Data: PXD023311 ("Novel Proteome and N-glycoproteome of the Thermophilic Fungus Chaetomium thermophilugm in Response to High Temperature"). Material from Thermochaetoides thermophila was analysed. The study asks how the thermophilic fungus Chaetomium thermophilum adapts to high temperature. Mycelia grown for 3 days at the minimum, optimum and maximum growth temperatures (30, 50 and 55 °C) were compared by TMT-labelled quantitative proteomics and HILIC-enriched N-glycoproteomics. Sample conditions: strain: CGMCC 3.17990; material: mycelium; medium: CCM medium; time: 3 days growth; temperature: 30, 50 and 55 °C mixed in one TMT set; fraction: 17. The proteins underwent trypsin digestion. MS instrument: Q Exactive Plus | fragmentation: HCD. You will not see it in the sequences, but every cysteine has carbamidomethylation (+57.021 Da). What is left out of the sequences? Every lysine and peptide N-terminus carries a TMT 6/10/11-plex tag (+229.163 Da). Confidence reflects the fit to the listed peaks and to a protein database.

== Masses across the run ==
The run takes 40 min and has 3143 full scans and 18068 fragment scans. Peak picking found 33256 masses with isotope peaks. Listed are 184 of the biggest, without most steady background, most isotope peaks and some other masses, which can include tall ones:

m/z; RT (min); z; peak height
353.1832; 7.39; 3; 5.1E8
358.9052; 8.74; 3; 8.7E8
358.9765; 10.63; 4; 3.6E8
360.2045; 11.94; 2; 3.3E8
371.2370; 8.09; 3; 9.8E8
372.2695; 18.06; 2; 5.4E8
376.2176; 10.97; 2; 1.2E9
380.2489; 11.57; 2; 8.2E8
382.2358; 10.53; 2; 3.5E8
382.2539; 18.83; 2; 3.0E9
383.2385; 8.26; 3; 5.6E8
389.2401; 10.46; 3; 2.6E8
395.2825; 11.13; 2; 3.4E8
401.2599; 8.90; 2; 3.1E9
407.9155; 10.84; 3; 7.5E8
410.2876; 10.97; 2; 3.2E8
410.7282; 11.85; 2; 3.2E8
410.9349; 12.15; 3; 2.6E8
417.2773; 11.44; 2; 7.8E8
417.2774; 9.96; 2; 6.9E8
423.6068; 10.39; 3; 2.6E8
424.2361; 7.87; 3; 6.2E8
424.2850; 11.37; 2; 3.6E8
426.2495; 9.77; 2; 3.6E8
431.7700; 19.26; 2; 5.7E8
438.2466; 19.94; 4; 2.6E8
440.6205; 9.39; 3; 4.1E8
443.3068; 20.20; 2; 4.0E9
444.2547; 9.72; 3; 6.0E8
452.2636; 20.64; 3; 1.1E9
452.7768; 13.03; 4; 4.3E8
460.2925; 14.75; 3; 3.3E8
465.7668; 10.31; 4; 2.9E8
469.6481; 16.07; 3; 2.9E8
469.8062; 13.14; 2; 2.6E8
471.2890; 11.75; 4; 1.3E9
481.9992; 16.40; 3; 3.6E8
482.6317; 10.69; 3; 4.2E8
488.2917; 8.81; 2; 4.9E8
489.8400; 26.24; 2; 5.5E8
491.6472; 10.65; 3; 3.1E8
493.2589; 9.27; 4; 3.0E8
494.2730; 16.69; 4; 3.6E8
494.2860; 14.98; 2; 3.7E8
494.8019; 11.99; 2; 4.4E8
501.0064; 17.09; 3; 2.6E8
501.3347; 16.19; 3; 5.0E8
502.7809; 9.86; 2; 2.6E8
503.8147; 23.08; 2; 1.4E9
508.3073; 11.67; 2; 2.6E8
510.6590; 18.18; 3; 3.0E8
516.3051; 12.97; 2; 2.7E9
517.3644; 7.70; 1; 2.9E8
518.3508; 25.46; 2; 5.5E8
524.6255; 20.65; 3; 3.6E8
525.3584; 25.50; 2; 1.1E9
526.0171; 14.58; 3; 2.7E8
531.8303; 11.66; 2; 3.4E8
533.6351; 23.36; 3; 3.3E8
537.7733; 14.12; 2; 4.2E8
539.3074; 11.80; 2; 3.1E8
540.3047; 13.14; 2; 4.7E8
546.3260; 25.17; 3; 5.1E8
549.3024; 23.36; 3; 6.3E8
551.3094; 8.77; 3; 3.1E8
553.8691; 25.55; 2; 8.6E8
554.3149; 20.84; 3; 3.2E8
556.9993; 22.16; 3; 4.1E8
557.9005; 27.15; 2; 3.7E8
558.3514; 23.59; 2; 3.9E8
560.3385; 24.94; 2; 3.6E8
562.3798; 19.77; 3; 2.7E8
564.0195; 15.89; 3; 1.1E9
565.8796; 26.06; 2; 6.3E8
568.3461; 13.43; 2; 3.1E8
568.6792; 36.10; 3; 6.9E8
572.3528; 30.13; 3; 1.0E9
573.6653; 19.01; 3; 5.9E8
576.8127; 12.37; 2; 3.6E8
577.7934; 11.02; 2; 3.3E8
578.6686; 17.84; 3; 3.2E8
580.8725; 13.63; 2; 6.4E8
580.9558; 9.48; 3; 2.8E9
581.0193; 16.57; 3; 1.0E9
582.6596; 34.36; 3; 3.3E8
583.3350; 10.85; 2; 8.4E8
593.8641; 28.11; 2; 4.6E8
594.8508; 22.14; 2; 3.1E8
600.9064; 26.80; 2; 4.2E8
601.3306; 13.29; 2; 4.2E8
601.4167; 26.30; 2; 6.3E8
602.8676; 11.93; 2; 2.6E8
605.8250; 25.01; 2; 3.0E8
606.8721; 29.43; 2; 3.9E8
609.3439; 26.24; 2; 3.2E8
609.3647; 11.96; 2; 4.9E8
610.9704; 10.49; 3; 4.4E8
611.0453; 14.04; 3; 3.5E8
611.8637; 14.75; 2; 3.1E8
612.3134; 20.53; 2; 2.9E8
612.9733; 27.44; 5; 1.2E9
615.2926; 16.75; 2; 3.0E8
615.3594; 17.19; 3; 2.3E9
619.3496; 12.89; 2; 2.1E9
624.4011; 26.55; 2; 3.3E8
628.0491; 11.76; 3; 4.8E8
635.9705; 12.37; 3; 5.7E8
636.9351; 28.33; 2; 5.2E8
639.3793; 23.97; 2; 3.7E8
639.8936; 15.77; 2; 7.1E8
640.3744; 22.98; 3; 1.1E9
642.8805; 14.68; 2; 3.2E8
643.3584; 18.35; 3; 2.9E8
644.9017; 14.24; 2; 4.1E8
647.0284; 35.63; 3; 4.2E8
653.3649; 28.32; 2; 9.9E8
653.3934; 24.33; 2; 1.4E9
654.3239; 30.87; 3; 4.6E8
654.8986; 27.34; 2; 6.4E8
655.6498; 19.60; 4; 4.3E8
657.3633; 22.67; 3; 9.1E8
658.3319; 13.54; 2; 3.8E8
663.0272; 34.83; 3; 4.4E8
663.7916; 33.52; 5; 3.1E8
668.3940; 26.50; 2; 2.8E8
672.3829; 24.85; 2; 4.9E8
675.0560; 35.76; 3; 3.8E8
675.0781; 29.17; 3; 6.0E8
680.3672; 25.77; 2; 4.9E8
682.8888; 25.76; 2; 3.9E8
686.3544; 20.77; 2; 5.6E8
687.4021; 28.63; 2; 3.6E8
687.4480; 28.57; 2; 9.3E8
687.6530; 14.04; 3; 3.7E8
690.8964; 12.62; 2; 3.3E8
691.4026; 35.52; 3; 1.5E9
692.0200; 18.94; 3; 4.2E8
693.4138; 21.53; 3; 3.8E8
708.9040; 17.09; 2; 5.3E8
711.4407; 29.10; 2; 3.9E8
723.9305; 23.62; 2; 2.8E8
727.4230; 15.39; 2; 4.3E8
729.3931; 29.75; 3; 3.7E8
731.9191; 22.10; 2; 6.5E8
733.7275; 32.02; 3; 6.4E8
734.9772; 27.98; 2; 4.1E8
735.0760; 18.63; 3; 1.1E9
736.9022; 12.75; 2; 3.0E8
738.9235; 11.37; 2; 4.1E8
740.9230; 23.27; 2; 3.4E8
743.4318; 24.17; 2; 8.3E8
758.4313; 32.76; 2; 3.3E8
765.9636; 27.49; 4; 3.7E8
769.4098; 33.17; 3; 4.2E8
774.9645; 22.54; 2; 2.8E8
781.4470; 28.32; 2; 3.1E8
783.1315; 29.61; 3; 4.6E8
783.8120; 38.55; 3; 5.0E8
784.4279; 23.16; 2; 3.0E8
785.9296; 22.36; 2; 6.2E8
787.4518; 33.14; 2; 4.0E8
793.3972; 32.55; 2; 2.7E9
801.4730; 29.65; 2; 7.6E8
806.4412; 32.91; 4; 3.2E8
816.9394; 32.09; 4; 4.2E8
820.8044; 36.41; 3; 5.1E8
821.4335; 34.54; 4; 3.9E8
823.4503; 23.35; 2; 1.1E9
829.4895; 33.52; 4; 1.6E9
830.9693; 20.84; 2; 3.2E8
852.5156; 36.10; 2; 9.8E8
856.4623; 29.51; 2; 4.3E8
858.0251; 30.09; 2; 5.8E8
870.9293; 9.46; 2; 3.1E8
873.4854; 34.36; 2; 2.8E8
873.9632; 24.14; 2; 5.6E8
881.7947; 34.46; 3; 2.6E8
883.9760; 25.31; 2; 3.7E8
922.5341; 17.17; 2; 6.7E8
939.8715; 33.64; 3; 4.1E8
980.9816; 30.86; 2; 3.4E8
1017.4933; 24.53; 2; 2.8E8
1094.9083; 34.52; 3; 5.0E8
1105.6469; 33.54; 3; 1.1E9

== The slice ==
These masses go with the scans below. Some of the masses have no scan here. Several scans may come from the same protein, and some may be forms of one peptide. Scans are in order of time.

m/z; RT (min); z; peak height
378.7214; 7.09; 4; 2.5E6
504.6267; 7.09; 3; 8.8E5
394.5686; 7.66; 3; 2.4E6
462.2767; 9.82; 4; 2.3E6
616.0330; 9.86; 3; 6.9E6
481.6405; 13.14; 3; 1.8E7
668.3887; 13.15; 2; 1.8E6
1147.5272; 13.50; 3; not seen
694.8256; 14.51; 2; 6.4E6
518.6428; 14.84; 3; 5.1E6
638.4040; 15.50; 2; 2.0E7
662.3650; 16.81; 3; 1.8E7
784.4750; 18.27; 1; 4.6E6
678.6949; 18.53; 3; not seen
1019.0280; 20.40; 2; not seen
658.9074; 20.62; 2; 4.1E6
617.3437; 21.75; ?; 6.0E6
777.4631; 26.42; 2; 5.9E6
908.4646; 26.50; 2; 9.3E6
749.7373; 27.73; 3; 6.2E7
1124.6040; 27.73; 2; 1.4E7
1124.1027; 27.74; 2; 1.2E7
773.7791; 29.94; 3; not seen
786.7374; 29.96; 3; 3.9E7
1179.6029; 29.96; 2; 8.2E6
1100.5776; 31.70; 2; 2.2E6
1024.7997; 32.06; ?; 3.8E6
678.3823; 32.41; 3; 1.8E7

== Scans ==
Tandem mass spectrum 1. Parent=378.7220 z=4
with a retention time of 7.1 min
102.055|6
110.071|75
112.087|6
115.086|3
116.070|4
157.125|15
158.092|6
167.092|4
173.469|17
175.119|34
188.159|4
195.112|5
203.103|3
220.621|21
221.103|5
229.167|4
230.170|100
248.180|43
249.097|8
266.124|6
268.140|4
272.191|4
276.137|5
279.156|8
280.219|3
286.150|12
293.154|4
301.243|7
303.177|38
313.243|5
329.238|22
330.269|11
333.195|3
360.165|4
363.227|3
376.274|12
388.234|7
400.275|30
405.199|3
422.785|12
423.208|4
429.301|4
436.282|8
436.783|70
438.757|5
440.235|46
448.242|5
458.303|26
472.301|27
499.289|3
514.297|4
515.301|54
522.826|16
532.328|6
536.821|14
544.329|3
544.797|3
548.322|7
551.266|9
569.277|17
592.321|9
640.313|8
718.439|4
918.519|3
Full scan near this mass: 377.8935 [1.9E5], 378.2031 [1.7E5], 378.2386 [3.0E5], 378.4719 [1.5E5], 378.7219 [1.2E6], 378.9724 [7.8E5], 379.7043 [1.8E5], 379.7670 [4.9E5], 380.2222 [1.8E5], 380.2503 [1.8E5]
Peak labels:
m/z 230.170: intact tag
m/z 110.071: imm H
m/z 436.783: b_4 2+
m/z 515.301: b_3
m/z 440.235: y_3
m/z 303.177: y_2
m/z 175.119: y_1
m/z 400.275: b_2
m/z 472.301: b_5 2+
m/z 329.238: b_1
m/z 220.621: y_3 2+
m/z 569.277: y_4
m/z 536.821: b_6 2+
m/z 286.150: y_2-NH3
m/z 592.321: y_8 2+
m/z 551.266: y_4-H2O
m/z 640.313: y_5
m/z 301.243: a_1
m/z 266.124: internal HQ
m/z 112.087: imm R-NH3
m/z 102.055: imm E
m/z 158.092: y_1-NH3
m/z 276.137: y_4-H2O 2+
m/z 423.208: y_3-NH3
m/z 429.301: internal KA
m/z 333.195: y_6 3+
m/z 544.329: internal ADK
m/z 499.289: y_6 2+
Sequence: VADKAEHQR
Posterior probability: 99%

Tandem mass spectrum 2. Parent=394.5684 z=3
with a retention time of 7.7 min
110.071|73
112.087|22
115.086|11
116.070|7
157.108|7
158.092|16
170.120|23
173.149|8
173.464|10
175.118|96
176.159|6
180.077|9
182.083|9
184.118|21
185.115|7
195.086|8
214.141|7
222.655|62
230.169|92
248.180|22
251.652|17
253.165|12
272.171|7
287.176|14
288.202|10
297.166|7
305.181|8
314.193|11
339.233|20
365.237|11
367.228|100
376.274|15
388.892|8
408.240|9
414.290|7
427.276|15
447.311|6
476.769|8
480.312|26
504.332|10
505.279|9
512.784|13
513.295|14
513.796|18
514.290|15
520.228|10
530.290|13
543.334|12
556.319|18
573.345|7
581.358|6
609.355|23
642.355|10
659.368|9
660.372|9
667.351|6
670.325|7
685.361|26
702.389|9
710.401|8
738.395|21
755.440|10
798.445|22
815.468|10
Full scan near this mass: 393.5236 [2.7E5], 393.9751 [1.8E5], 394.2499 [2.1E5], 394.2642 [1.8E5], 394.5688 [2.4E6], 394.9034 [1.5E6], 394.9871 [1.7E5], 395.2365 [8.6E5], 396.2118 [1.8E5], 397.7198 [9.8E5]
Peak labels:
m/z 367.228: b_1
m/z 175.118: y_1
m/z 230.169: intact tag
m/z 110.071: imm H
m/z 222.655: y_3 2+
m/z 480.312: b_2
m/z 685.361: y_5-NH3
m/z 609.355: b_3
m/z 798.445: y_6-NH3
m/z 112.087: imm R-NH3
m/z 738.395: b_4
m/z 184.118: b_1 2+
m/z 339.233: a_1
m/z 556.319: y_4-NH3
m/z 158.092: y_1-NH3
m/z 427.276: y_3-NH3
m/z 287.176: y_4 2+
m/z 314.193: y_2-NH3
m/z 815.468: y_6
m/z 408.240: y_6 2+
m/z 702.389: y_5
m/z 305.181: b_3 2+
m/z 388.892: parent-NH3 3+
m/z 710.401: a_4
m/z 157.108: y_1-H2O
m/z 214.141: y_3-NH3 2+
m/z 573.345: y_4
m/z 581.358: a_3
Sequence: HLEEIRR
Posterior probability: 60%
Could also be: HLEELRR [40%]

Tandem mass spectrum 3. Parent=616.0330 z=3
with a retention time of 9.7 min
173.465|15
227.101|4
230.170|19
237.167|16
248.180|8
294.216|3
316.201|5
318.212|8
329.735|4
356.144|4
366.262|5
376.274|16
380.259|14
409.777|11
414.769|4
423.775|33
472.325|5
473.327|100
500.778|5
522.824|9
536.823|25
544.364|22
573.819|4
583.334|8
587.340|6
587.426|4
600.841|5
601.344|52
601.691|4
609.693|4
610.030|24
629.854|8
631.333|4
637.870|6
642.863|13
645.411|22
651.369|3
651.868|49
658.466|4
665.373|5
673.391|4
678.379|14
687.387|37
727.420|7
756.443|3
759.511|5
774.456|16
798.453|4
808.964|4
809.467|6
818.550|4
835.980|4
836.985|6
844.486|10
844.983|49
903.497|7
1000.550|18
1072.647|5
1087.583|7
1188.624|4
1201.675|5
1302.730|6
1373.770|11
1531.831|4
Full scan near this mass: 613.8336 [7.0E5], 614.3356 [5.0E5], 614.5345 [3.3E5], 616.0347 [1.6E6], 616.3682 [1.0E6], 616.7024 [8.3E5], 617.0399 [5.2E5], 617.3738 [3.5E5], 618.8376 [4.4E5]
Peak labels:
m/z 473.327: y_2
m/z 601.344: b_7 2+
m/z 651.868: b_8 2+
m/z 687.387: b_9 2+
m/z 423.775: b_4 2+
m/z 536.823: b_6 2+
m/z 610.030: parent-H2O 3+
m/z 645.411: y_4
m/z 544.364: y_3
m/z 230.170: intact tag
m/z 1000.550: y_7
m/z 376.274: y_1
m/z 237.167: y_2 2+
m/z 774.456: y_5
m/z 678.379: b_9-H2O 2+
m/z 380.259: b_3 2+
m/z 642.863: b_8-H2O 2+
m/z 1373.770: b_9
m/z 1087.583: y_8
m/z 903.497: y_6
m/z 1302.730: b_8
m/z 1072.647: b_6
m/z 759.511: b_3
m/z 1201.675: b_7
m/z 500.778: y_7 2+
m/z 587.426: b_1
m/z 1188.624: y_9
m/z 356.144: internal PEE
m/z 658.466: b_2
m/z 329.735: b_2 2+
m/z 414.769: b_4-H2O 2+
m/z 227.101: internal PE
m/z 756.443: y_5-H2O
m/z 294.216: b_1 2+
Sequence: KATSPEETAPK
Posterior probability: 99%

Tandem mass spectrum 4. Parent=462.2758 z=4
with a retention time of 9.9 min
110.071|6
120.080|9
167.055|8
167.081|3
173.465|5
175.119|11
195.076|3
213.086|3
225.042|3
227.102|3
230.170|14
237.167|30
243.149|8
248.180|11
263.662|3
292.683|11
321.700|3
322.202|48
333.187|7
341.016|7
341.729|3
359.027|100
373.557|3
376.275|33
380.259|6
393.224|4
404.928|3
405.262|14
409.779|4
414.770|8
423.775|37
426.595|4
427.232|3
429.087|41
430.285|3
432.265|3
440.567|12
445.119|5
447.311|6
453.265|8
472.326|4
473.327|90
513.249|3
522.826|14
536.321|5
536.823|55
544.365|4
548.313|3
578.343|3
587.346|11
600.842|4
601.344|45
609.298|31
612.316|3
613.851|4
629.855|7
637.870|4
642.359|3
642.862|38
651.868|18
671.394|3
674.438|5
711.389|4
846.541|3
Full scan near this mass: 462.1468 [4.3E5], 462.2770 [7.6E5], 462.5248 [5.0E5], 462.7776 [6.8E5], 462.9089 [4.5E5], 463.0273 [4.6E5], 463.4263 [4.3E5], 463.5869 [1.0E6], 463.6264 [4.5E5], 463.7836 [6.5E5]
The same neutral mass as scan 3, in a different charge state and at about the same time. The peaks in common include scan 3's b_4 2+, b_6 2+, b_7 2+, b_8 2+, y_1, y_2, y_2 2+ and y_3.
Peak labels:
m/z 473.327: y_2
m/z 536.823: b_6 2+
m/z 601.344: b_7 2+
m/z 642.862: b_8-H2O 2+
m/z 423.775: b_4 2+
m/z 376.275: y_1
m/z 237.167: y_2 2+
m/z 651.868: b_8 2+
m/z 230.170: intact tag
m/z 414.770: b_4-H2O 2+
m/z 380.259: b_3 2+
m/z 544.365: y_3
m/z 846.541: b_4
m/z 227.102: internal PE
Sequence: KATSPEETAPK
Posterior probability: 99%

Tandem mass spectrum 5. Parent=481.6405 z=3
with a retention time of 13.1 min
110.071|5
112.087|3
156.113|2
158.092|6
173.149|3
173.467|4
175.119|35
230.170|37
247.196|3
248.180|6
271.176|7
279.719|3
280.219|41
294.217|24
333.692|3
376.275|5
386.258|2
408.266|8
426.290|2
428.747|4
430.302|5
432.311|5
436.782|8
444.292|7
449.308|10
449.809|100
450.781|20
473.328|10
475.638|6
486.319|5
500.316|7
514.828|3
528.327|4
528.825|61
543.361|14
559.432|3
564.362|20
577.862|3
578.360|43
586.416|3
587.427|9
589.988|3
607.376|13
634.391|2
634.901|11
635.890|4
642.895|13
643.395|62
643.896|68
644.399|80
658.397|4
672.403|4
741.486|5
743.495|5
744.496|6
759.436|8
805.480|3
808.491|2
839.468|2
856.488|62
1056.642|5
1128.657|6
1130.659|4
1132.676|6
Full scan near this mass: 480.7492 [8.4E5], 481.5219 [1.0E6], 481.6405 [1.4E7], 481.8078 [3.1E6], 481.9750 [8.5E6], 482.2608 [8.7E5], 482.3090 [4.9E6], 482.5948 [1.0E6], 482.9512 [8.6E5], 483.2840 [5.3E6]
Peak labels:
m/z 856.488: y_8
m/z 528.825: b_6 2+
m/z 578.360: b_7 2+
m/z 230.170: intact tag
m/z 175.119: y_1
m/z 294.217: b_1 2+
m/z 450.781: b_4 2+
m/z 543.361: y_5
m/z 634.901: b_8 2+
m/z 587.427: b_1
m/z 759.436: y_7
m/z 271.176: y_2-NH3
m/z 444.292: y_4
m/z 500.316: b_5 2+
m/z 158.092: y_1-NH3
m/z 475.638: parent-H2O 3+
m/z 1056.642: b_6
m/z 672.403: y_6
m/z 428.747: y_8 2+
m/z 559.432: a_1
m/z 112.087: imm R-NH3
m/z 386.258: b_3 2+
m/z 839.468: y_8-NH3
Sequence: KPSEVGVIR
Posterior probability: 99%

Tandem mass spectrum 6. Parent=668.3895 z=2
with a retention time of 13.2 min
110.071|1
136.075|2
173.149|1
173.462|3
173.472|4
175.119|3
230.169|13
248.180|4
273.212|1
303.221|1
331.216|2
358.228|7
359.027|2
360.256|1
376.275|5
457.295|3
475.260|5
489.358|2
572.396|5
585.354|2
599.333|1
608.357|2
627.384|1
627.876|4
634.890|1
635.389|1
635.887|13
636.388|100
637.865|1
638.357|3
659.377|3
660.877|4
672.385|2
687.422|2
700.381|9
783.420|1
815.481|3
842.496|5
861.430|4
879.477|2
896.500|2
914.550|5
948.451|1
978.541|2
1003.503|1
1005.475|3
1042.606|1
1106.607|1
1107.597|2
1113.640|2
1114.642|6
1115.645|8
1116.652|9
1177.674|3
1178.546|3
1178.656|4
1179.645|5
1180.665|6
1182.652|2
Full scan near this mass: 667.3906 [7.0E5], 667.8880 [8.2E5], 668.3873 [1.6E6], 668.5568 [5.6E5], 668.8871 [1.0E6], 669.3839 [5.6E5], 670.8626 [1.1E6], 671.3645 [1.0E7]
Peak labels:
m/z 636.388: y_3
m/z 230.169: intact tag
m/z 700.381: b_4
m/z 358.228: b_1
m/z 572.396: y_3-CH4SO
m/z 376.275: y_1
m/z 914.550: y_6-CH4SO
m/z 815.481: y_5-CH4SO
m/z 659.377: parent-H2O 2+
m/z 457.295: b_2
m/z 672.385: a_4
m/z 585.354: b_3
m/z 687.422: y_4-CH4SO
m/z 879.477: y_5
m/z 978.541: y_6
m/z 896.500: b_6-CH4SO
m/z 489.358: y_2
m/z 783.420: b_5-CH4SO
Sequence: QVQDM(ox)IK
Posterior probability: 99%

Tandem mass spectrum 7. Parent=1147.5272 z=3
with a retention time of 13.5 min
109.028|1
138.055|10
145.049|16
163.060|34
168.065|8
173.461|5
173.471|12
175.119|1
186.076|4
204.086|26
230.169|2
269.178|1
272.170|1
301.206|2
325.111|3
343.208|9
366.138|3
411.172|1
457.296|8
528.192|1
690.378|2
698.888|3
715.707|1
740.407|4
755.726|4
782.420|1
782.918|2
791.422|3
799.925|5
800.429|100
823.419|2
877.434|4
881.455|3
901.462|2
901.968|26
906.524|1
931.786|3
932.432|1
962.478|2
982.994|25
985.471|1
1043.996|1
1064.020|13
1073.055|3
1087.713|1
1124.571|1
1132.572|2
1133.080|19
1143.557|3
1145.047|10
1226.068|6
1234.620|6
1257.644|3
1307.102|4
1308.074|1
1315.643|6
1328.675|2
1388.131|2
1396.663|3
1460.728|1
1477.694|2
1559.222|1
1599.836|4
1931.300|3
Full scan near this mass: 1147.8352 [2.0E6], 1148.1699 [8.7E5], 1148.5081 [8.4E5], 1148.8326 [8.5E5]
Peak labels: none made
Sequence: unassigned

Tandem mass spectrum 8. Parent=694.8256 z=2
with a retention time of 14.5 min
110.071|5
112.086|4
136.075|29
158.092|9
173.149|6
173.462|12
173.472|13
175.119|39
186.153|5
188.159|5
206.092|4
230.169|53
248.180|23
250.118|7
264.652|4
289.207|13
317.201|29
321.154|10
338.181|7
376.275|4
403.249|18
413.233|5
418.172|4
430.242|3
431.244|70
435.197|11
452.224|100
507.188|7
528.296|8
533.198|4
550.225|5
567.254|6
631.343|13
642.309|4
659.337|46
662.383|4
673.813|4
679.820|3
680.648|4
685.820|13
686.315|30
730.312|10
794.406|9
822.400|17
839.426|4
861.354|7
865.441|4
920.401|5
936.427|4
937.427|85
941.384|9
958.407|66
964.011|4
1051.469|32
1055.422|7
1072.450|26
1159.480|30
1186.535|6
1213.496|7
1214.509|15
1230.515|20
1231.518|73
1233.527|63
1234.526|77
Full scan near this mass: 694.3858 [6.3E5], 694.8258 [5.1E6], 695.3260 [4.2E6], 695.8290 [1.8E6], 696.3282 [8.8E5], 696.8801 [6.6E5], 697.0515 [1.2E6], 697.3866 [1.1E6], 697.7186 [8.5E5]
Peak labels:
m/z 452.224: y_3
m/z 937.427: b_6
m/z 431.244: b_2
m/z 958.407: y_7
m/z 230.169: intact tag
m/z 659.337: b_4
m/z 175.119: y_1
m/z 1051.469: b_7
m/z 686.315: parent-NH3 2+
m/z 317.201: b_1
m/z 136.075: imm Y
m/z 1072.450: y_8
m/z 403.249: a_2
m/z 822.400: b_5
m/z 685.820: parent-H2O 2+
m/z 631.343: a_4
m/z 289.207: a_1
m/z 435.197: y_3-NH3
m/z 730.312: y_5
m/z 321.154: y_2-NH3
m/z 158.092: y_1-NH3
m/z 794.406: a_5
m/z 941.384: y_7-NH3
m/z 528.296: b_3
m/z 861.354: y_6
m/z 338.181: y_2
m/z 1055.422: y_8-NH3
m/z 507.188: internal PMYD
m/z 567.254: y_4
m/z 413.233: b_2-H2O
m/z 920.401: b_6-NH3
m/z 550.225: y_4-NH3
m/z 112.086: imm R-NH3
m/z 642.309: b_4-NH3
Sequence: SNPMYDNYR
Posterior probability: 99%

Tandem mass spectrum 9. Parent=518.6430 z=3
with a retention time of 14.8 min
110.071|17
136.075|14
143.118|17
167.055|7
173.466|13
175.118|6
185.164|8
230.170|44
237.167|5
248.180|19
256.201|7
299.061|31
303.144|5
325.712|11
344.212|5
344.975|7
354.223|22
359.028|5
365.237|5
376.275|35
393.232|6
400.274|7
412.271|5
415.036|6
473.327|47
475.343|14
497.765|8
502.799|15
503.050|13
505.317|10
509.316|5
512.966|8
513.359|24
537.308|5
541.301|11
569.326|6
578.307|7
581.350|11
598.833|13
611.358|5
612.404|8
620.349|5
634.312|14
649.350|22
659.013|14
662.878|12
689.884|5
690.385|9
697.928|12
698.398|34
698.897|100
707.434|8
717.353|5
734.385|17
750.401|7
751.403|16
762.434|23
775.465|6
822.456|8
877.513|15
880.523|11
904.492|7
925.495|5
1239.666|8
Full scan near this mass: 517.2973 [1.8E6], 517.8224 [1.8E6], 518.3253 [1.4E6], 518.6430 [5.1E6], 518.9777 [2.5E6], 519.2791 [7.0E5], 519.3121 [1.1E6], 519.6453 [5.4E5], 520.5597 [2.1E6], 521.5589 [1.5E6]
Peak labels:
m/z 473.327: y_2
m/z 230.170: intact tag
m/z 376.275: y_1
m/z 762.434: b_5
m/z 649.350: b_4
m/z 136.075: imm Y
m/z 581.350: y_8 2+
m/z 541.301: b_7 2+
m/z 512.966: parent-NH3 3+
m/z 612.404: y_3-NH3
m/z 578.307: b_3
m/z 775.465: y_4-NH3
m/z 393.232: b_1
m/z 237.167: y_2 2+
m/z 365.237: a_1
m/z 925.495: b_6
Sequence: YQGALYRPK
Posterior probability: 99%

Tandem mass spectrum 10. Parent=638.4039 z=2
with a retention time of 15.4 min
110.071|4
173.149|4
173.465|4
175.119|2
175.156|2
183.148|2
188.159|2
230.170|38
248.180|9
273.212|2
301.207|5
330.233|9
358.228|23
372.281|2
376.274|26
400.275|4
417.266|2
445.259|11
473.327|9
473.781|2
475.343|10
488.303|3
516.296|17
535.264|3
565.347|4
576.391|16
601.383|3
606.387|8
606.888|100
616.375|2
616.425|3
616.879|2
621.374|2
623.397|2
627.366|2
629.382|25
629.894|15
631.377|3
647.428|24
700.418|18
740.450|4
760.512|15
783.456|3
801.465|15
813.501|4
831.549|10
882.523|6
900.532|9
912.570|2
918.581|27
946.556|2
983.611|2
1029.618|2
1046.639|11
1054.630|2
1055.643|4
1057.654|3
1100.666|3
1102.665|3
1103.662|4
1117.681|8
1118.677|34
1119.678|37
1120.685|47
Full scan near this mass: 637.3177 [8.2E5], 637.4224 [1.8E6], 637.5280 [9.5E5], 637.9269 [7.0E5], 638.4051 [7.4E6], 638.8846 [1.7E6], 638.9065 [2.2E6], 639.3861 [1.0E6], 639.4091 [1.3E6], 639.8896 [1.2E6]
Peak labels:
m/z 230.170: intact tag
m/z 918.581: y_7
m/z 376.274: y_1
m/z 629.382: b_4
m/z 647.428: y_4
m/z 358.228: b_1
m/z 700.418: b_5
m/z 516.296: b_3
m/z 576.391: y_3
m/z 629.894: parent-NH3 2+
m/z 801.465: b_6
m/z 760.512: y_5
m/z 445.259: b_2
m/z 475.343: y_2
m/z 831.549: y_6
m/z 330.233: a_1
m/z 900.532: b_7
m/z 882.523: b_7-H2O
m/z 488.303: a_3
m/z 601.383: a_4
m/z 783.456: b_6-H2O
m/z 417.266: a_2
Sequence: QSALATVK
Posterior probability: 99%

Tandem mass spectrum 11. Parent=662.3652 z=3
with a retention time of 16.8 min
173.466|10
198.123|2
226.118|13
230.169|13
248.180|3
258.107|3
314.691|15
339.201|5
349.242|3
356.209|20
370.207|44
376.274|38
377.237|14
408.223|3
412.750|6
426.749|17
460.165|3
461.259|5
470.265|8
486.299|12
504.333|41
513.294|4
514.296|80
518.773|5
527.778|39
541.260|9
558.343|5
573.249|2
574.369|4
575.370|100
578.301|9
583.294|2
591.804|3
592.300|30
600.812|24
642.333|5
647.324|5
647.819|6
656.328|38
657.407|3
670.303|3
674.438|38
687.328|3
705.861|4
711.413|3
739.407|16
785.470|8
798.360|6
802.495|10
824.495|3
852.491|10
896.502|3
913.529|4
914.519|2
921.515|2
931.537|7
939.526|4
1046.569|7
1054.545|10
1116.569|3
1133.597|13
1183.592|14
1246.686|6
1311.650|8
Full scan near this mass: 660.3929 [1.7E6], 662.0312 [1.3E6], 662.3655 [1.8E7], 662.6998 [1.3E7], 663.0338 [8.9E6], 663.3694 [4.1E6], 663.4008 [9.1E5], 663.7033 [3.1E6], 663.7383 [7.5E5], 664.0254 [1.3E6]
Peak labels:
m/z 575.370: y_3
m/z 514.296: b_2
m/z 370.207: b_4 2+
m/z 504.333: y_2
m/z 527.778: b_7 2+
m/z 674.438: y_4
m/z 656.328: b_9 2+
m/z 376.274: y_1
m/z 592.300: b_8 2+
m/z 426.749: b_5 2+
m/z 739.407: b_4
m/z 377.237: b_1
m/z 1183.592: b_8
m/z 226.118: internal PQ
m/z 230.169: intact tag
m/z 1133.597: y_8
m/z 486.299: a_2
m/z 1054.545: b_7
m/z 802.495: y_5
m/z 852.491: b_5
m/z 541.260: internal PQLSD
m/z 470.265: b_6 2+
m/z 785.470: y_5-NH3
m/z 1311.650: b_9
m/z 931.537: y_6
m/z 1046.569: y_7
m/z 1246.686: y_9
m/z 647.819: b_9-NH3 2+
m/z 518.773: b_7-H2O 2+
m/z 461.259: b_6-H2O 2+
m/z 558.343: y_3-NH3
m/z 647.324: b_9-H2O 2+
m/z 339.201: internal PQL
m/z 913.529: y_6-H2O
m/z 705.861: b_10 2+
m/z 939.526: b_6
m/z 460.165: internal SDEQ
m/z 711.413: a_4
m/z 1116.569: y_8-NH3
m/z 258.107: internal EQ
m/z 824.495: a_5
m/z 657.407: y_4-NH3
m/z 670.303: internal PQLSDE
m/z 349.242: a_1
m/z 198.123: internal PQ-CO
m/z 583.294: b_8-H2O 2+
m/z 914.519: y_6-NH3
m/z 921.515: b_6-H2O
Sequence: FHPQLSDEQVAQK
Posterior probability: 99%

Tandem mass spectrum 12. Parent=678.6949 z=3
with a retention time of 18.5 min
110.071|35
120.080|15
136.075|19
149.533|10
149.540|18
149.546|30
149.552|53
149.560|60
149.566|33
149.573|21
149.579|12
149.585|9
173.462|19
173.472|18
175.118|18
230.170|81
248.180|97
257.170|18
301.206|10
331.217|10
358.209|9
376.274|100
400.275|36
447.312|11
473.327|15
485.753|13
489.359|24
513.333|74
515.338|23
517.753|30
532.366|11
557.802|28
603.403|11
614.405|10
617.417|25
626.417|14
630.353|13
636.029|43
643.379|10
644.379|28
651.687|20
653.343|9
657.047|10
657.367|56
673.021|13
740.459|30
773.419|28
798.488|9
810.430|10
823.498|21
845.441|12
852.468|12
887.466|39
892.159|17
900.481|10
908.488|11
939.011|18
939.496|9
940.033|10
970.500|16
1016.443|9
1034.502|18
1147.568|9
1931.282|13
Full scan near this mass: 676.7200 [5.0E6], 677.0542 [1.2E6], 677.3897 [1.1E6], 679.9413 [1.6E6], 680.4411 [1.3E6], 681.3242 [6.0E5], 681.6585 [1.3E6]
Peak labels:
m/z 376.274: y_1
m/z 230.170: intact tag
m/z 513.333: y_2
m/z 887.466: b_6
m/z 110.071: imm H
m/z 740.459: y_4
m/z 644.379: b_4
m/z 773.419: b_5
m/z 515.338: b_3
m/z 823.498: y_5-CH4SO
m/z 257.170: y_2 2+
m/z 1034.502: b_7
m/z 970.500: b_7-CH4SO
m/z 626.417: y_3
m/z 673.021: parent-NH3 3+
m/z 331.217: b_1
Sequence: TALEENM(ox)LM(ox)NLHK
Posterior probability: 99%

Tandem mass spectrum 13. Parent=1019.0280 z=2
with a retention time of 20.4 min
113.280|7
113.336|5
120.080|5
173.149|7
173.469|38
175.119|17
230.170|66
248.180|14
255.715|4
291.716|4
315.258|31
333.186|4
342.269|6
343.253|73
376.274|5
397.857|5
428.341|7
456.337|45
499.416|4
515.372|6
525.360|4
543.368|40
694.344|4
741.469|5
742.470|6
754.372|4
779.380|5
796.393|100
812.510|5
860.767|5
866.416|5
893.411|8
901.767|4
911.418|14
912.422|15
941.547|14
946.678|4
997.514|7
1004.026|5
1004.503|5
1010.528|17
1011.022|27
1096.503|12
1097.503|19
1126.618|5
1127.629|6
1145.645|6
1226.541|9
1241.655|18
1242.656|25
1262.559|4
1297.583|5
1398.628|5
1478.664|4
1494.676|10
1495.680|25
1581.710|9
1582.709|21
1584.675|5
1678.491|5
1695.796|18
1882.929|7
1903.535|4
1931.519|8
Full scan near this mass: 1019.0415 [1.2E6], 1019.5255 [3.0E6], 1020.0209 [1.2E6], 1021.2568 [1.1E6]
Peak labels:
m/z 796.393: y_8
m/z 343.253: b_1
m/z 230.170: intact tag
m/z 456.337: b_2
m/z 543.368: b_3
m/z 315.258: a_1
m/z 1242.656: b_10 iso1
m/z 1241.655: b_10
m/z 175.119: y_1
m/z 912.422: y_9 iso1
m/z 911.418: y_9
m/z 941.547: b_7
m/z 1096.503: y_11
m/z 1494.676: y_15
m/z 1581.710: y_16
m/z 893.411: y_9-H2O
m/z 428.341: a_2
m/z 515.372: a_3
m/z 1127.629: b_9 iso1
m/z 812.510: b_6
m/z 741.469: b_5
m/z 120.080: imm F
m/z 1126.618: b_9
m/z 333.186: y_3
m/z 525.360: b_3-H2O
Sequence: IISPTAEGQN(deam)GFSATSAR
Posterior probability: 99%

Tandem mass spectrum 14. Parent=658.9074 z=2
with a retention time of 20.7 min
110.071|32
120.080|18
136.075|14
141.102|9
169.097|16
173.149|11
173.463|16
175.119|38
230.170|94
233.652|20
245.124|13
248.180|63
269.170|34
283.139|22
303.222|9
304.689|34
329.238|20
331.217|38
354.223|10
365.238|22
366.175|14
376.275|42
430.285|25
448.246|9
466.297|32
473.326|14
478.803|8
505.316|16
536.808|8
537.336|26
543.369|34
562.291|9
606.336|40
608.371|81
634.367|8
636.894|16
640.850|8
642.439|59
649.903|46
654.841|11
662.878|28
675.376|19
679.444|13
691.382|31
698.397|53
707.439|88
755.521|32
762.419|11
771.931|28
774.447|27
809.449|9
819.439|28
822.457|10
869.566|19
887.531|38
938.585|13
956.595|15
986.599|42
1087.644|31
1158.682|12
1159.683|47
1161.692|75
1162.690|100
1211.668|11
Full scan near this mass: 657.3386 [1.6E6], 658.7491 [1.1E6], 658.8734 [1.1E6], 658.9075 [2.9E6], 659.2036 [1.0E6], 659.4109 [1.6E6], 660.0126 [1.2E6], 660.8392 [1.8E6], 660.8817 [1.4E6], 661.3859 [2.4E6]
Peak labels:
m/z 230.170: intact tag
m/z 642.439: b_4
m/z 649.903: parent-H2O 2+
m/z 986.599: y_9
m/z 175.119: y_1
m/z 331.217: b_1
m/z 887.531: y_8
m/z 543.369: b_3
m/z 755.521: b_5
m/z 774.447: y_7
m/z 430.285: b_2
m/z 675.376: y_6
m/z 869.566: b_6
m/z 956.595: b_7
m/z 938.585: b_7-H2O
m/z 245.124: y_2-NH3
m/z 303.222: a_1
m/z 448.246: y_4
m/z 562.291: y_5
Sequence: TVLVINSVSR
Posterior probability: 99%

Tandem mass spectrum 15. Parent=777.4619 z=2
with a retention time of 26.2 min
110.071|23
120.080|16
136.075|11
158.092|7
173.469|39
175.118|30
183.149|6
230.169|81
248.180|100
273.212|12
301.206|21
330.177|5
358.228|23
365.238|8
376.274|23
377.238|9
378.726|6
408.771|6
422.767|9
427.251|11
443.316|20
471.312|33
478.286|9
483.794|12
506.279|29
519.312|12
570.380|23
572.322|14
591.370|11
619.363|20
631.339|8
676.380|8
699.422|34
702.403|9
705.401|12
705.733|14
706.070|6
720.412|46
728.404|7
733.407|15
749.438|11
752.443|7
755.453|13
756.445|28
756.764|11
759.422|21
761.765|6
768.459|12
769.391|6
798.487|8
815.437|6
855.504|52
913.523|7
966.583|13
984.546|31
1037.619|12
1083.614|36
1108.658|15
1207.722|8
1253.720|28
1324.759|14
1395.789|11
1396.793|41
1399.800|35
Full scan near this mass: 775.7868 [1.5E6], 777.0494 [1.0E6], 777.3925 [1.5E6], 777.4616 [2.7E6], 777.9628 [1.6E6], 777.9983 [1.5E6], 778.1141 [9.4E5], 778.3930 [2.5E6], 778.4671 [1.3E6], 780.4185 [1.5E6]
Peak labels:
m/z 230.169: intact tag
m/z 855.504: y_9
m/z 1083.614: y_11
m/z 699.422: b_5
m/z 471.312: b_3
m/z 984.546: y_10
m/z 175.118: y_1
m/z 756.445: b_6
m/z 1253.720: y_13
m/z 358.228: b_2
m/z 570.380: b_4
m/z 301.206: b_1
m/z 443.316: a_3
m/z 1108.658: b_10
m/z 966.583: b_8
m/z 1037.619: b_9
m/z 273.212: a_1
m/z 768.459: parent-H2O 2+
m/z 798.487: y_8
m/z 1207.722: b_11
m/z 158.092: y_1-NH3
m/z 330.177: y_3-NH3
Sequence: AGIVEGPLAAVTAR
Posterior probability: 99%

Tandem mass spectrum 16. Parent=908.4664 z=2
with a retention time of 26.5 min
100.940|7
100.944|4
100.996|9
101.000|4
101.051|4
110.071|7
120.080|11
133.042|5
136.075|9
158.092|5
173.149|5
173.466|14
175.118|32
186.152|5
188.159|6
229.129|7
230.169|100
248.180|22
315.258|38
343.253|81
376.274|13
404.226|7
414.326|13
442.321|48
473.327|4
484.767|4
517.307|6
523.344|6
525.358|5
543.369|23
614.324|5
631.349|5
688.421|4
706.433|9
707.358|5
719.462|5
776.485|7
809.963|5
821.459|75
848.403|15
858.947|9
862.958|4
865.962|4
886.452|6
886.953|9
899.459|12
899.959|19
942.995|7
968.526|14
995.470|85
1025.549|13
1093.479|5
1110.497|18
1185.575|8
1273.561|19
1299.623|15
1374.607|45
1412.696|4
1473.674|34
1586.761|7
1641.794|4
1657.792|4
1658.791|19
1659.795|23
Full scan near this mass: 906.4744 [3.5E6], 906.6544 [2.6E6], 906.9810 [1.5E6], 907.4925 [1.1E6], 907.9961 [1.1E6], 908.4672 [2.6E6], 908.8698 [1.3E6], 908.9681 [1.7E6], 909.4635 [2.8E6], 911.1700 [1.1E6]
Peak labels:
m/z 230.169: intact tag
m/z 995.470: y_9
m/z 343.253: b_1
m/z 821.459: b_5
m/z 442.321: b_2
m/z 1374.607: y_12
m/z 315.258: a_1
m/z 1473.674: y_13
m/z 175.118: y_1
m/z 543.369: b_3
m/z 1273.561: y_11
m/z 899.959: parent-NH3 2+
m/z 1110.497: y_10
m/z 1299.623: b_9
m/z 848.403: y_8
m/z 968.526: b_6
m/z 414.326: a_2
m/z 1025.549: b_7
m/z 899.459: parent-H2O 2+
m/z 120.080: imm F
m/z 706.433: b_4
m/z 136.075: imm Y
m/z 1185.575: b_8
m/z 404.226: y_4
m/z 229.129: y_2-NH3
m/z 517.307: y_5
m/z 525.358: b_3-H2O
m/z 614.324: y_6-NH3
m/z 133.042: imm C(cam)
m/z 631.349: y_6
m/z 158.092: y_1-NH3
m/z 1093.479: y_10-NH3
m/z 1412.696: b_10
m/z 688.421: b_4-H2O
Sequence: LVTYDFGCNISAAR
Posterior probability: 99%

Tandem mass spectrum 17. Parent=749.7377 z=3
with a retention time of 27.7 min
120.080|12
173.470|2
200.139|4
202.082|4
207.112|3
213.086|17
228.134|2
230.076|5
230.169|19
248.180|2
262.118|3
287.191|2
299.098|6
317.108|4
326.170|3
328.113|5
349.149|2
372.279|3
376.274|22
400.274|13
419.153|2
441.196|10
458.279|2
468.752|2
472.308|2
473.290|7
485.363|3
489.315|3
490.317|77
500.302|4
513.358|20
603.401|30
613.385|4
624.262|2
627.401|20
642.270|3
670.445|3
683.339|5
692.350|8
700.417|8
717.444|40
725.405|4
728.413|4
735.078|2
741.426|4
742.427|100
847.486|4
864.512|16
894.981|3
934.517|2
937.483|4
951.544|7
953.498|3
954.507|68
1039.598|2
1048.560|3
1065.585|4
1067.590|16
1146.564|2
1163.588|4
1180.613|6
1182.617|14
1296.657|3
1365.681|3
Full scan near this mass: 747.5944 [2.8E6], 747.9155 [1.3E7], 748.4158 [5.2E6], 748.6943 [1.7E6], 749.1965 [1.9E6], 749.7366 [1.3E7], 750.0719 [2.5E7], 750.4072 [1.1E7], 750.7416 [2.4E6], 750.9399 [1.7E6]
Peak labels:
m/z 742.427: b_5
m/z 490.317: y_2
m/z 954.507: b_7
m/z 717.444: y_4
m/z 603.401: y_3
m/z 376.274: y_1
m/z 513.358: b_3
m/z 627.401: b_4
m/z 230.169: intact tag
m/z 213.086: internal DP
m/z 864.512: y_5
m/z 1067.590: b_8
m/z 1182.617: b_9
m/z 400.274: b_2
m/z 120.080: imm F
m/z 441.196: internal DPDI
m/z 700.417: y_4-NH3
m/z 951.544: y_6
m/z 473.290: y_2-NH3
m/z 299.098: internal DNS-H2O
m/z 1180.613: y_8
m/z 230.076: internal ND
m/z 328.113: internal DPD
m/z 202.082: internal NS
m/z 847.486: y_5-NH3
m/z 937.483: b_7-NH3
m/z 317.108: internal DNS
m/z 200.139: internal IN-CO
m/z 1163.588: y_8-NH3
m/z 1065.585: y_7
m/z 725.405: b_5-NH3
m/z 262.118: internal FN
m/z 1365.681: b_11-H2O
m/z 372.279: a_2
m/z 1048.560: y_7-NH3
m/z 485.363: a_3
m/z 642.270: internal PDIDNS
m/z 326.170: internal PDI
m/z 1296.657: b_10
m/z 1039.598: a_8
m/z 472.308: y_2-H2O
m/z 934.517: y_6-NH3
m/z 349.149: internal NSF
m/z 287.191: b_1
m/z 228.134: internal IN
Sequence: GLINDPDIDNSFNINK
Posterior probability: 99%

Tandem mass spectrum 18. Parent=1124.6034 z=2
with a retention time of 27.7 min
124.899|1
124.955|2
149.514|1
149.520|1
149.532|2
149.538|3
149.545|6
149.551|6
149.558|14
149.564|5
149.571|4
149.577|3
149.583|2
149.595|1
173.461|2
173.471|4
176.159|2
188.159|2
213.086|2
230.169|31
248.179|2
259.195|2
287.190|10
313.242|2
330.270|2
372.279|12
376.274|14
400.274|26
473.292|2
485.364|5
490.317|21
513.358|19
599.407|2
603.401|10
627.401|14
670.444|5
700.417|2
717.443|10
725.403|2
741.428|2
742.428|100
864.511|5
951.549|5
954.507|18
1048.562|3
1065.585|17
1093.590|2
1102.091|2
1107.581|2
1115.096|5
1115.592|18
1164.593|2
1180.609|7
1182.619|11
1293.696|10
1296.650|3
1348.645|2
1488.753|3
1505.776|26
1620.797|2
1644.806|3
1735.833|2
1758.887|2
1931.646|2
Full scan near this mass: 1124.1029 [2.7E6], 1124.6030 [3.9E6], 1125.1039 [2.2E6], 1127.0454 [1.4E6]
Peak labels:
m/z 742.428: b_5
m/z 230.169: intact tag
m/z 400.274: b_2
m/z 1505.776: y_11
m/z 490.317: y_2
m/z 513.358: b_3
m/z 954.507: b_7
m/z 1115.592: parent-NH3 2+
m/z 1065.585: y_7
m/z 376.274: y_1
m/z 627.401: b_4
m/z 372.279: a_2
m/z 1182.619: b_9
m/z 603.401: y_3
m/z 717.443: y_4
m/z 287.190: b_1
m/z 1293.696: y_9
m/z 1180.609: y_8
m/z 864.511: y_5
m/z 485.364: a_3
m/z 1115.096: parent-H2O 2+
m/z 951.549: y_6
m/z 1488.753: y_11-NH3
m/z 1048.562: y_7-NH3
m/z 1296.650: b_10
m/z 1644.806: b_13
m/z 725.403: b_5-NH3
m/z 259.195: a_1
m/z 1620.797: y_12
m/z 700.417: y_4-NH3
m/z 599.407: a_4
m/z 473.292: y_2-NH3
m/z 213.086: internal DP
Sequence: GLINDPDIDNSFNINK picked at isotope +1
Posterior probability: 99%

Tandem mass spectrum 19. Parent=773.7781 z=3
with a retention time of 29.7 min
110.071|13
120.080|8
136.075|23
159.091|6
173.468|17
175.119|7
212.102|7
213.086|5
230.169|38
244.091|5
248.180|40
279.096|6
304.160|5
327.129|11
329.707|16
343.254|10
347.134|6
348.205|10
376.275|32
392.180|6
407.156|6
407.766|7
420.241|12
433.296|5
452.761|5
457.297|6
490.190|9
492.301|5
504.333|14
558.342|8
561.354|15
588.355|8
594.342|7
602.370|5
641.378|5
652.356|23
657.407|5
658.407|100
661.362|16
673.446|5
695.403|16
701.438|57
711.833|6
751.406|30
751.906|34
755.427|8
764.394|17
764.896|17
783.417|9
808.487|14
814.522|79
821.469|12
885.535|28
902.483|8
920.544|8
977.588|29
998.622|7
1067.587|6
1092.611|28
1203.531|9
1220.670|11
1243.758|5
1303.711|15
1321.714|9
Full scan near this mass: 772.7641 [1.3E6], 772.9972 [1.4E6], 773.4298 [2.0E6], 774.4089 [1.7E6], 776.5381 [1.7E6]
Peak labels:
m/z 658.407: y_4
m/z 814.522: b_6
m/z 701.438: b_5
m/z 230.169: intact tag
m/z 376.275: y_1
m/z 977.588: b_7
m/z 885.535: y_6
m/z 1092.611: b_8
m/z 136.075: imm Y
m/z 329.707: y_4 2+
m/z 561.354: y_3
m/z 1303.711: b_10-H2O
m/z 504.333: y_2
m/z 1220.670: b_9
m/z 343.254: b_1
m/z 1321.714: b_10
m/z 588.355: b_4
m/z 755.427: y_5-NH3
m/z 998.622: y_7
m/z 212.102: internal NP
m/z 392.180: internal IYD
m/z 407.156: internal YDQ
m/z 279.096: internal YD
m/z 673.446: a_5
m/z 641.378: y_4-NH3
m/z 244.091: internal DQ
Sequence: LTGSIIYDQTILNPGQK
Posterior probability: 99%

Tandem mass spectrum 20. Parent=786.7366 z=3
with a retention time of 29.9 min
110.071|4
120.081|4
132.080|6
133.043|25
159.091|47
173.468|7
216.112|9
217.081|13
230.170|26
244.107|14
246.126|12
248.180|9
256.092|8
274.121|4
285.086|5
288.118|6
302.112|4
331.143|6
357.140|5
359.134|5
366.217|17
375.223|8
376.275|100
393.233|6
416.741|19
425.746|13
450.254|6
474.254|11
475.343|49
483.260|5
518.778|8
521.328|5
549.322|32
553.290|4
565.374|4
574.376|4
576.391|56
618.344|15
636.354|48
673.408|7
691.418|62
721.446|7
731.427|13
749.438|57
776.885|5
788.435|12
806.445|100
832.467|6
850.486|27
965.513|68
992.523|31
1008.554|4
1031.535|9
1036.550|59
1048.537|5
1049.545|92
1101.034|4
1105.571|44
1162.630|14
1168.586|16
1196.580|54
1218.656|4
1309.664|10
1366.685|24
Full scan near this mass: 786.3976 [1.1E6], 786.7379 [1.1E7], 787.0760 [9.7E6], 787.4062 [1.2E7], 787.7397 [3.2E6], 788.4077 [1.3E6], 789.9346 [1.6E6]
Peak labels:
m/z 376.275: y_1
m/z 806.445: y_5
m/z 1049.545: y_7
m/z 965.513: b_7
m/z 691.418: y_4
m/z 1036.550: b_8
m/z 749.438: b_5
m/z 576.391: y_3
m/z 1196.580: b_9
m/z 475.343: y_2
m/z 636.354: b_4
m/z 159.091: imm W
m/z 549.322: b_3
m/z 992.523: y_6
m/z 850.486: b_6
m/z 230.170: intact tag
m/z 133.043: imm C(cam)
m/z 1366.685: b_11
m/z 1168.586: a_9
m/z 618.344: b_4-H2O
m/z 1162.630: y_8
m/z 244.107: internal GW
m/z 217.081: internal TD
m/z 731.427: b_5-H2O
m/z 788.435: y_5-H2O
m/z 246.126: internal CI-CO
m/z 1309.664: b_10
m/z 1031.535: y_7-H2O
m/z 216.112: internal GW-CO
m/z 673.408: y_4-H2O
m/z 721.446: a_5
m/z 393.233: b_1
m/z 331.143: internal CIG
m/z 288.118: internal TDA
m/z 450.254: b_2
m/z 832.467: b_6-H2O
m/z 359.134: internal GWD
m/z 521.328: a_3
m/z 274.121: internal CI
m/z 1008.554: a_8
m/z 302.112: internal WD
Sequence: YGVSITDACIGWDDTVK
Posterior probability: 99%

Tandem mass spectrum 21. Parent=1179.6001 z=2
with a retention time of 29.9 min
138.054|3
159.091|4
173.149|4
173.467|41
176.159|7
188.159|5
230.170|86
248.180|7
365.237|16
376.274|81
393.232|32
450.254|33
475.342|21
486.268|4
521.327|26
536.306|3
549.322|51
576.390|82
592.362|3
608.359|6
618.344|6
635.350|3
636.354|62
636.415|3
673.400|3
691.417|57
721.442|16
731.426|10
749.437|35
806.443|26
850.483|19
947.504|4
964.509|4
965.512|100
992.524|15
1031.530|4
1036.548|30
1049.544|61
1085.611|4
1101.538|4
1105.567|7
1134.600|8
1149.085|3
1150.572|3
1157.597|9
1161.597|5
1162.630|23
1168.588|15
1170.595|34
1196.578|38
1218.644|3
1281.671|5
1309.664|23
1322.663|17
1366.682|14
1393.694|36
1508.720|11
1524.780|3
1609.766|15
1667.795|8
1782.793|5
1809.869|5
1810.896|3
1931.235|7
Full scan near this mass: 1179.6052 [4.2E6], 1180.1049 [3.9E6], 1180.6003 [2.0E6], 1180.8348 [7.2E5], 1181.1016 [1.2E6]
The same neutral mass as scan 20, in a different charge state and at about the same time. The peaks in common include scan 20's y_1, y_2, y_3, y_4, y_5, y_6, y_7 and y_8.
Peak labels:
m/z 965.512: b_7
m/z 230.170: intact tag
m/z 576.390: y_3
m/z 376.274: y_1
m/z 636.354: b_4
m/z 1049.544: y_7
m/z 691.417: y_4
m/z 549.322: b_3
m/z 1196.578: b_9
m/z 1393.694: y_10
m/z 749.437: b_5
m/z 1170.595: parent-H2O 2+
m/z 450.254: b_2
m/z 393.232: b_1
m/z 1036.548: b_8
m/z 521.327: a_3
m/z 806.443: y_5
m/z 1309.664: b_10
m/z 1162.630: y_8
m/z 475.342: y_2
m/z 850.483: b_6
m/z 1322.663: y_9
m/z 721.442: a_5
m/z 365.237: a_1
m/z 1609.766: y_12
m/z 1168.588: a_9
m/z 992.524: y_6
m/z 1366.682: b_11
m/z 1508.720: y_11
m/z 731.426: b_5-H2O
m/z 1667.795: b_13
m/z 608.359: a_4
m/z 618.344: b_4-H2O
m/z 1809.869: y_14
m/z 1281.671: a_10
m/z 947.504: b_7-H2O
m/z 1031.530: y_7-H2O
m/z 159.091: imm W
m/z 673.400: y_4-H2O
Sequence: YGVSITDACIGWDDTVK
Posterior probability: 99%

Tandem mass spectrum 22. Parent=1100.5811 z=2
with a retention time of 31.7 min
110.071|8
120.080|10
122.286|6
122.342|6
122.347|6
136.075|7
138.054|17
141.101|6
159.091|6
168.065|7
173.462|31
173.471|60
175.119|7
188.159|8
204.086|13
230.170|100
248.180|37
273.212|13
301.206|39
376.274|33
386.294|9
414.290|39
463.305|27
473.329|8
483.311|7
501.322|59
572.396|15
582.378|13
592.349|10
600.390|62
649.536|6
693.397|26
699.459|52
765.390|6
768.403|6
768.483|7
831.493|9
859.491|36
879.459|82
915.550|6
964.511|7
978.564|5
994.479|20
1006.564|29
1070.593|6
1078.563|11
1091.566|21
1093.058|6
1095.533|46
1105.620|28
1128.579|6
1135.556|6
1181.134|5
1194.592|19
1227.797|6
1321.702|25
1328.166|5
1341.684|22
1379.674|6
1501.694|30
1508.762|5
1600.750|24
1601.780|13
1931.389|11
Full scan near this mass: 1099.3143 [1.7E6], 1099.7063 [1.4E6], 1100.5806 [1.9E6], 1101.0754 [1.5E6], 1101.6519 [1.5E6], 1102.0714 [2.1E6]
Peak labels:
m/z 230.170: intact tag
m/z 879.459: y_6
m/z 600.390: b_4
m/z 501.322: b_3
m/z 699.459: b_5
m/z 1095.533: y_8
m/z 301.206: b_1
m/z 414.290: b_2
m/z 859.491: b_6
m/z 376.274: y_1
m/z 1501.694: y_11
m/z 1006.564: b_7
m/z 1105.620: b_8
m/z 463.305: y_2
m/z 693.397: y_4
m/z 1321.702: b_10
m/z 1600.750: y_12
m/z 1341.684: y_10
m/z 1091.566: parent-H2O 2+
m/z 994.479: y_7
m/z 1194.592: y_9
m/z 572.396: a_4
m/z 582.378: b_4-H2O
m/z 273.212: a_1
m/z 592.349: y_3
m/z 120.080: imm F
m/z 831.493: a_6
m/z 386.294: a_2
m/z 473.329: a_3
m/z 483.311: b_3-H2O
m/z 978.564: a_7
Sequence: ALSVVCFVTDGETESK
Posterior probability: 99%

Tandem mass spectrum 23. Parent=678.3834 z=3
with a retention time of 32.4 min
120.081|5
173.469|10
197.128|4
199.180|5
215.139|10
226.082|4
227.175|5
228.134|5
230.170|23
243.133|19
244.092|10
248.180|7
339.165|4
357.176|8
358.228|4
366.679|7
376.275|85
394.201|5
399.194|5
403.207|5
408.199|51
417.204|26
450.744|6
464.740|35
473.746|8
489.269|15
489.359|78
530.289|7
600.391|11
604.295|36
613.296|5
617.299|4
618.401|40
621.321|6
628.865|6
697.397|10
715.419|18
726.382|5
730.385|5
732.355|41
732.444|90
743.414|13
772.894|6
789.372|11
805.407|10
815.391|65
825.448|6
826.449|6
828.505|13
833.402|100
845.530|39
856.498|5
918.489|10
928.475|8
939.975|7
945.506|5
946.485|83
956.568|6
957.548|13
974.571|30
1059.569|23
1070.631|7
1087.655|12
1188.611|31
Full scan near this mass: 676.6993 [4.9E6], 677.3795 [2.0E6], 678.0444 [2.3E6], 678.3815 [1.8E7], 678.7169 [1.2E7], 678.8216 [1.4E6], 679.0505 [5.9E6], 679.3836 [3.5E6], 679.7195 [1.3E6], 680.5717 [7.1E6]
Peak labels:
m/z 833.402: b_6
m/z 732.444: y_4
m/z 376.275: y_1
m/z 946.485: b_7
m/z 489.359: y_2
m/z 815.391: b_6-H2O
m/z 732.355: b_5
m/z 618.401: y_3
m/z 845.530: y_5
m/z 604.295: b_4
m/z 1188.611: b_9
m/z 974.571: y_6
m/z 1059.569: b_8
m/z 230.170: intact tag
m/z 243.133: internal LE
m/z 715.419: y_10 2+
m/z 489.269: b_3
m/z 828.505: y_5-NH3
m/z 957.548: y_6-NH3
m/z 1087.655: y_7
m/z 600.391: y_3-H2O
m/z 244.092: internal DQ
m/z 215.139: internal TL
m/z 805.407: a_6
m/z 918.489: a_7
m/z 357.176: internal ELN
m/z 928.475: b_7-H2O
m/z 1070.631: y_7-NH3
m/z 956.568: y_6-H2O
m/z 227.175: internal LL
m/z 199.180: internal LL-CO
m/z 228.134: internal LN
m/z 339.165: internal ELN-H2O
m/z 358.228: b_2
m/z 197.128: internal TL-H2O
Sequence: AGMDQTLLELNELK
Posterior probability: 99%

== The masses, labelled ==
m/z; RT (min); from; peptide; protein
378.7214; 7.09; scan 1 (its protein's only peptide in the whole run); VADKAEHQR; EKC/KEOPS complex subunit CGI121 (G0SI63) (rests on one peptide)
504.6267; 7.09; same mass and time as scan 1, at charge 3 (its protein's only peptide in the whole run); VADKAEHQR; EKC/KEOPS complex subunit CGI121 (G0SI63) (rests on one peptide)
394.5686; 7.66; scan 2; HLEEIRR (I or L uncertain); UBX domain-containing protein 2 (G0S1C2)
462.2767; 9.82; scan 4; KATSPEETAPK; Uncharacterized protein (G0S106)
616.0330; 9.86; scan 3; KATSPEETAPK; Uncharacterized protein (G0S106)
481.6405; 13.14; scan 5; KPSEVGVIR; Putative vacuolar protein sorting-associated protein (G0S4R9)
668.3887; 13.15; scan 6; QVQDM(ox)IK; Uncharacterized protein (G0S106)
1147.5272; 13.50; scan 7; unknown; -
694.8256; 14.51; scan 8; SNPMYDNYR; Uncharacterized protein (G0SB26)
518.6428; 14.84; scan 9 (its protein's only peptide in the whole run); YQGALYRPK; Zinc finger C2H2 LYAR-type domain-containing protein (G0SCC6) (rests on one peptide)
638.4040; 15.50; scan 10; QSALATVK; Uncharacterized protein (G0S106)
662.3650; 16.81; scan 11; FHPQLSDEQVAQK; Uncharacterized protein (G0SB26)
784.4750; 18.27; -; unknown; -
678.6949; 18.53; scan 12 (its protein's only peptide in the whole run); TALEENM(ox)LM(ox)NLHK; 26S proteasome regulatory subunit rpn11-like protein (G0SC18) (rests on one peptide)
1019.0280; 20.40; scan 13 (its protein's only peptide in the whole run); IISPTAEGQN(deam)GFSATSAR; EKC/KEOPS complex subunit CGI121 (G0SI63) (rests on one peptide)
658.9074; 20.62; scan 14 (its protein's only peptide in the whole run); TVLVINSVSR; Uncharacterized protein (G0S596) (rests on one peptide)
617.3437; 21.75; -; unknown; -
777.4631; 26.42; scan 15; AGIVEGPLAAVTAR; Uncharacterized protein (G0SB26)
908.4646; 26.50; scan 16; LVTYDFGCNISAAR; Uncharacterized protein (G0SB26)
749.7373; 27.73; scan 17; GLINDPDIDNSFNINK; Phospho-2-dehydro-3-deoxyheptonate aldolase (G0SES1)
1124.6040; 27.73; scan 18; GLINDPDIDNSFNINK picked at isotope +1; Phospho-2-dehydro-3-deoxyheptonate aldolase (G0SES1)
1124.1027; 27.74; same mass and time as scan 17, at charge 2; GLINDPDIDNSFNINK; Phospho-2-dehydro-3-deoxyheptonate aldolase (G0SES1)
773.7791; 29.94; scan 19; LTGSIIYDQTILNPGQK; Putative vacuolar protein sorting-associated protein (G0S4R9)
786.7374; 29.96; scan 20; YGVSITDACIGWDDTVK; Phospho-2-dehydro-3-deoxyheptonate aldolase (G0SES1)
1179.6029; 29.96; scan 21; YGVSITDACIGWDDTVK; Phospho-2-dehydro-3-deoxyheptonate aldolase (G0SES1)
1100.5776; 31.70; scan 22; ALSVVCFVTDGETESK; UBX domain-containing protein 2 (G0S1C2)
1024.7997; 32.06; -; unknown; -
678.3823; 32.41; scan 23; AGMDQTLLELNELK; Uncharacterized protein (G0S106)

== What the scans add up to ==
- Scans 1 and 13: 2 peptides of EKC/KEOPS complex subunit CGI121 (CTHT_0074650, G0SI63, Chaetomium thermophilum). These scans cover residues 115-132 and 181-189 of its 204 residues.
- Scans 2 and 22: 2 peptides of UBX domain-containing protein 2 (CTHT_0013080, G0S1C2, Chaetomium thermophilum). These scans cover residues 19-34 and 241-247 of its 519 residues.
- Scans 3, 4, 6, 10 and 23: 4 peptides of Uncharacterized protein (CTHT_0011900, G0S106, Chaetomium thermophilum). These scans cover residues 22-32, 604-617, 753-760 and 989-995 of its 1050 residues.
- Scans 5 and 19: 2 peptides of Putative vacuolar protein sorting-associated protein (CTHT_0023300, G0S4R9, Chaetomium thermophilum). These scans cover residues 81-89 and 357-373 of its 968 residues.
- Scans 8, 11, 15 and 16: 4 peptides of Uncharacterized protein (CTHT_0048650, G0SB26, Chaetomium thermophilum). These scans cover residues 34-46, 243-256, 295-308 and 471-479 of its 622 residues.
- Scans 17, 18, 20 and 21: 2 peptides of Phospho-2-dehydro-3-deoxyheptonate aldolase (CTHT_0059500, G0SES1, Chaetomium thermophilum). These scans cover residues 120-135 and 337-353 of its 376 residues.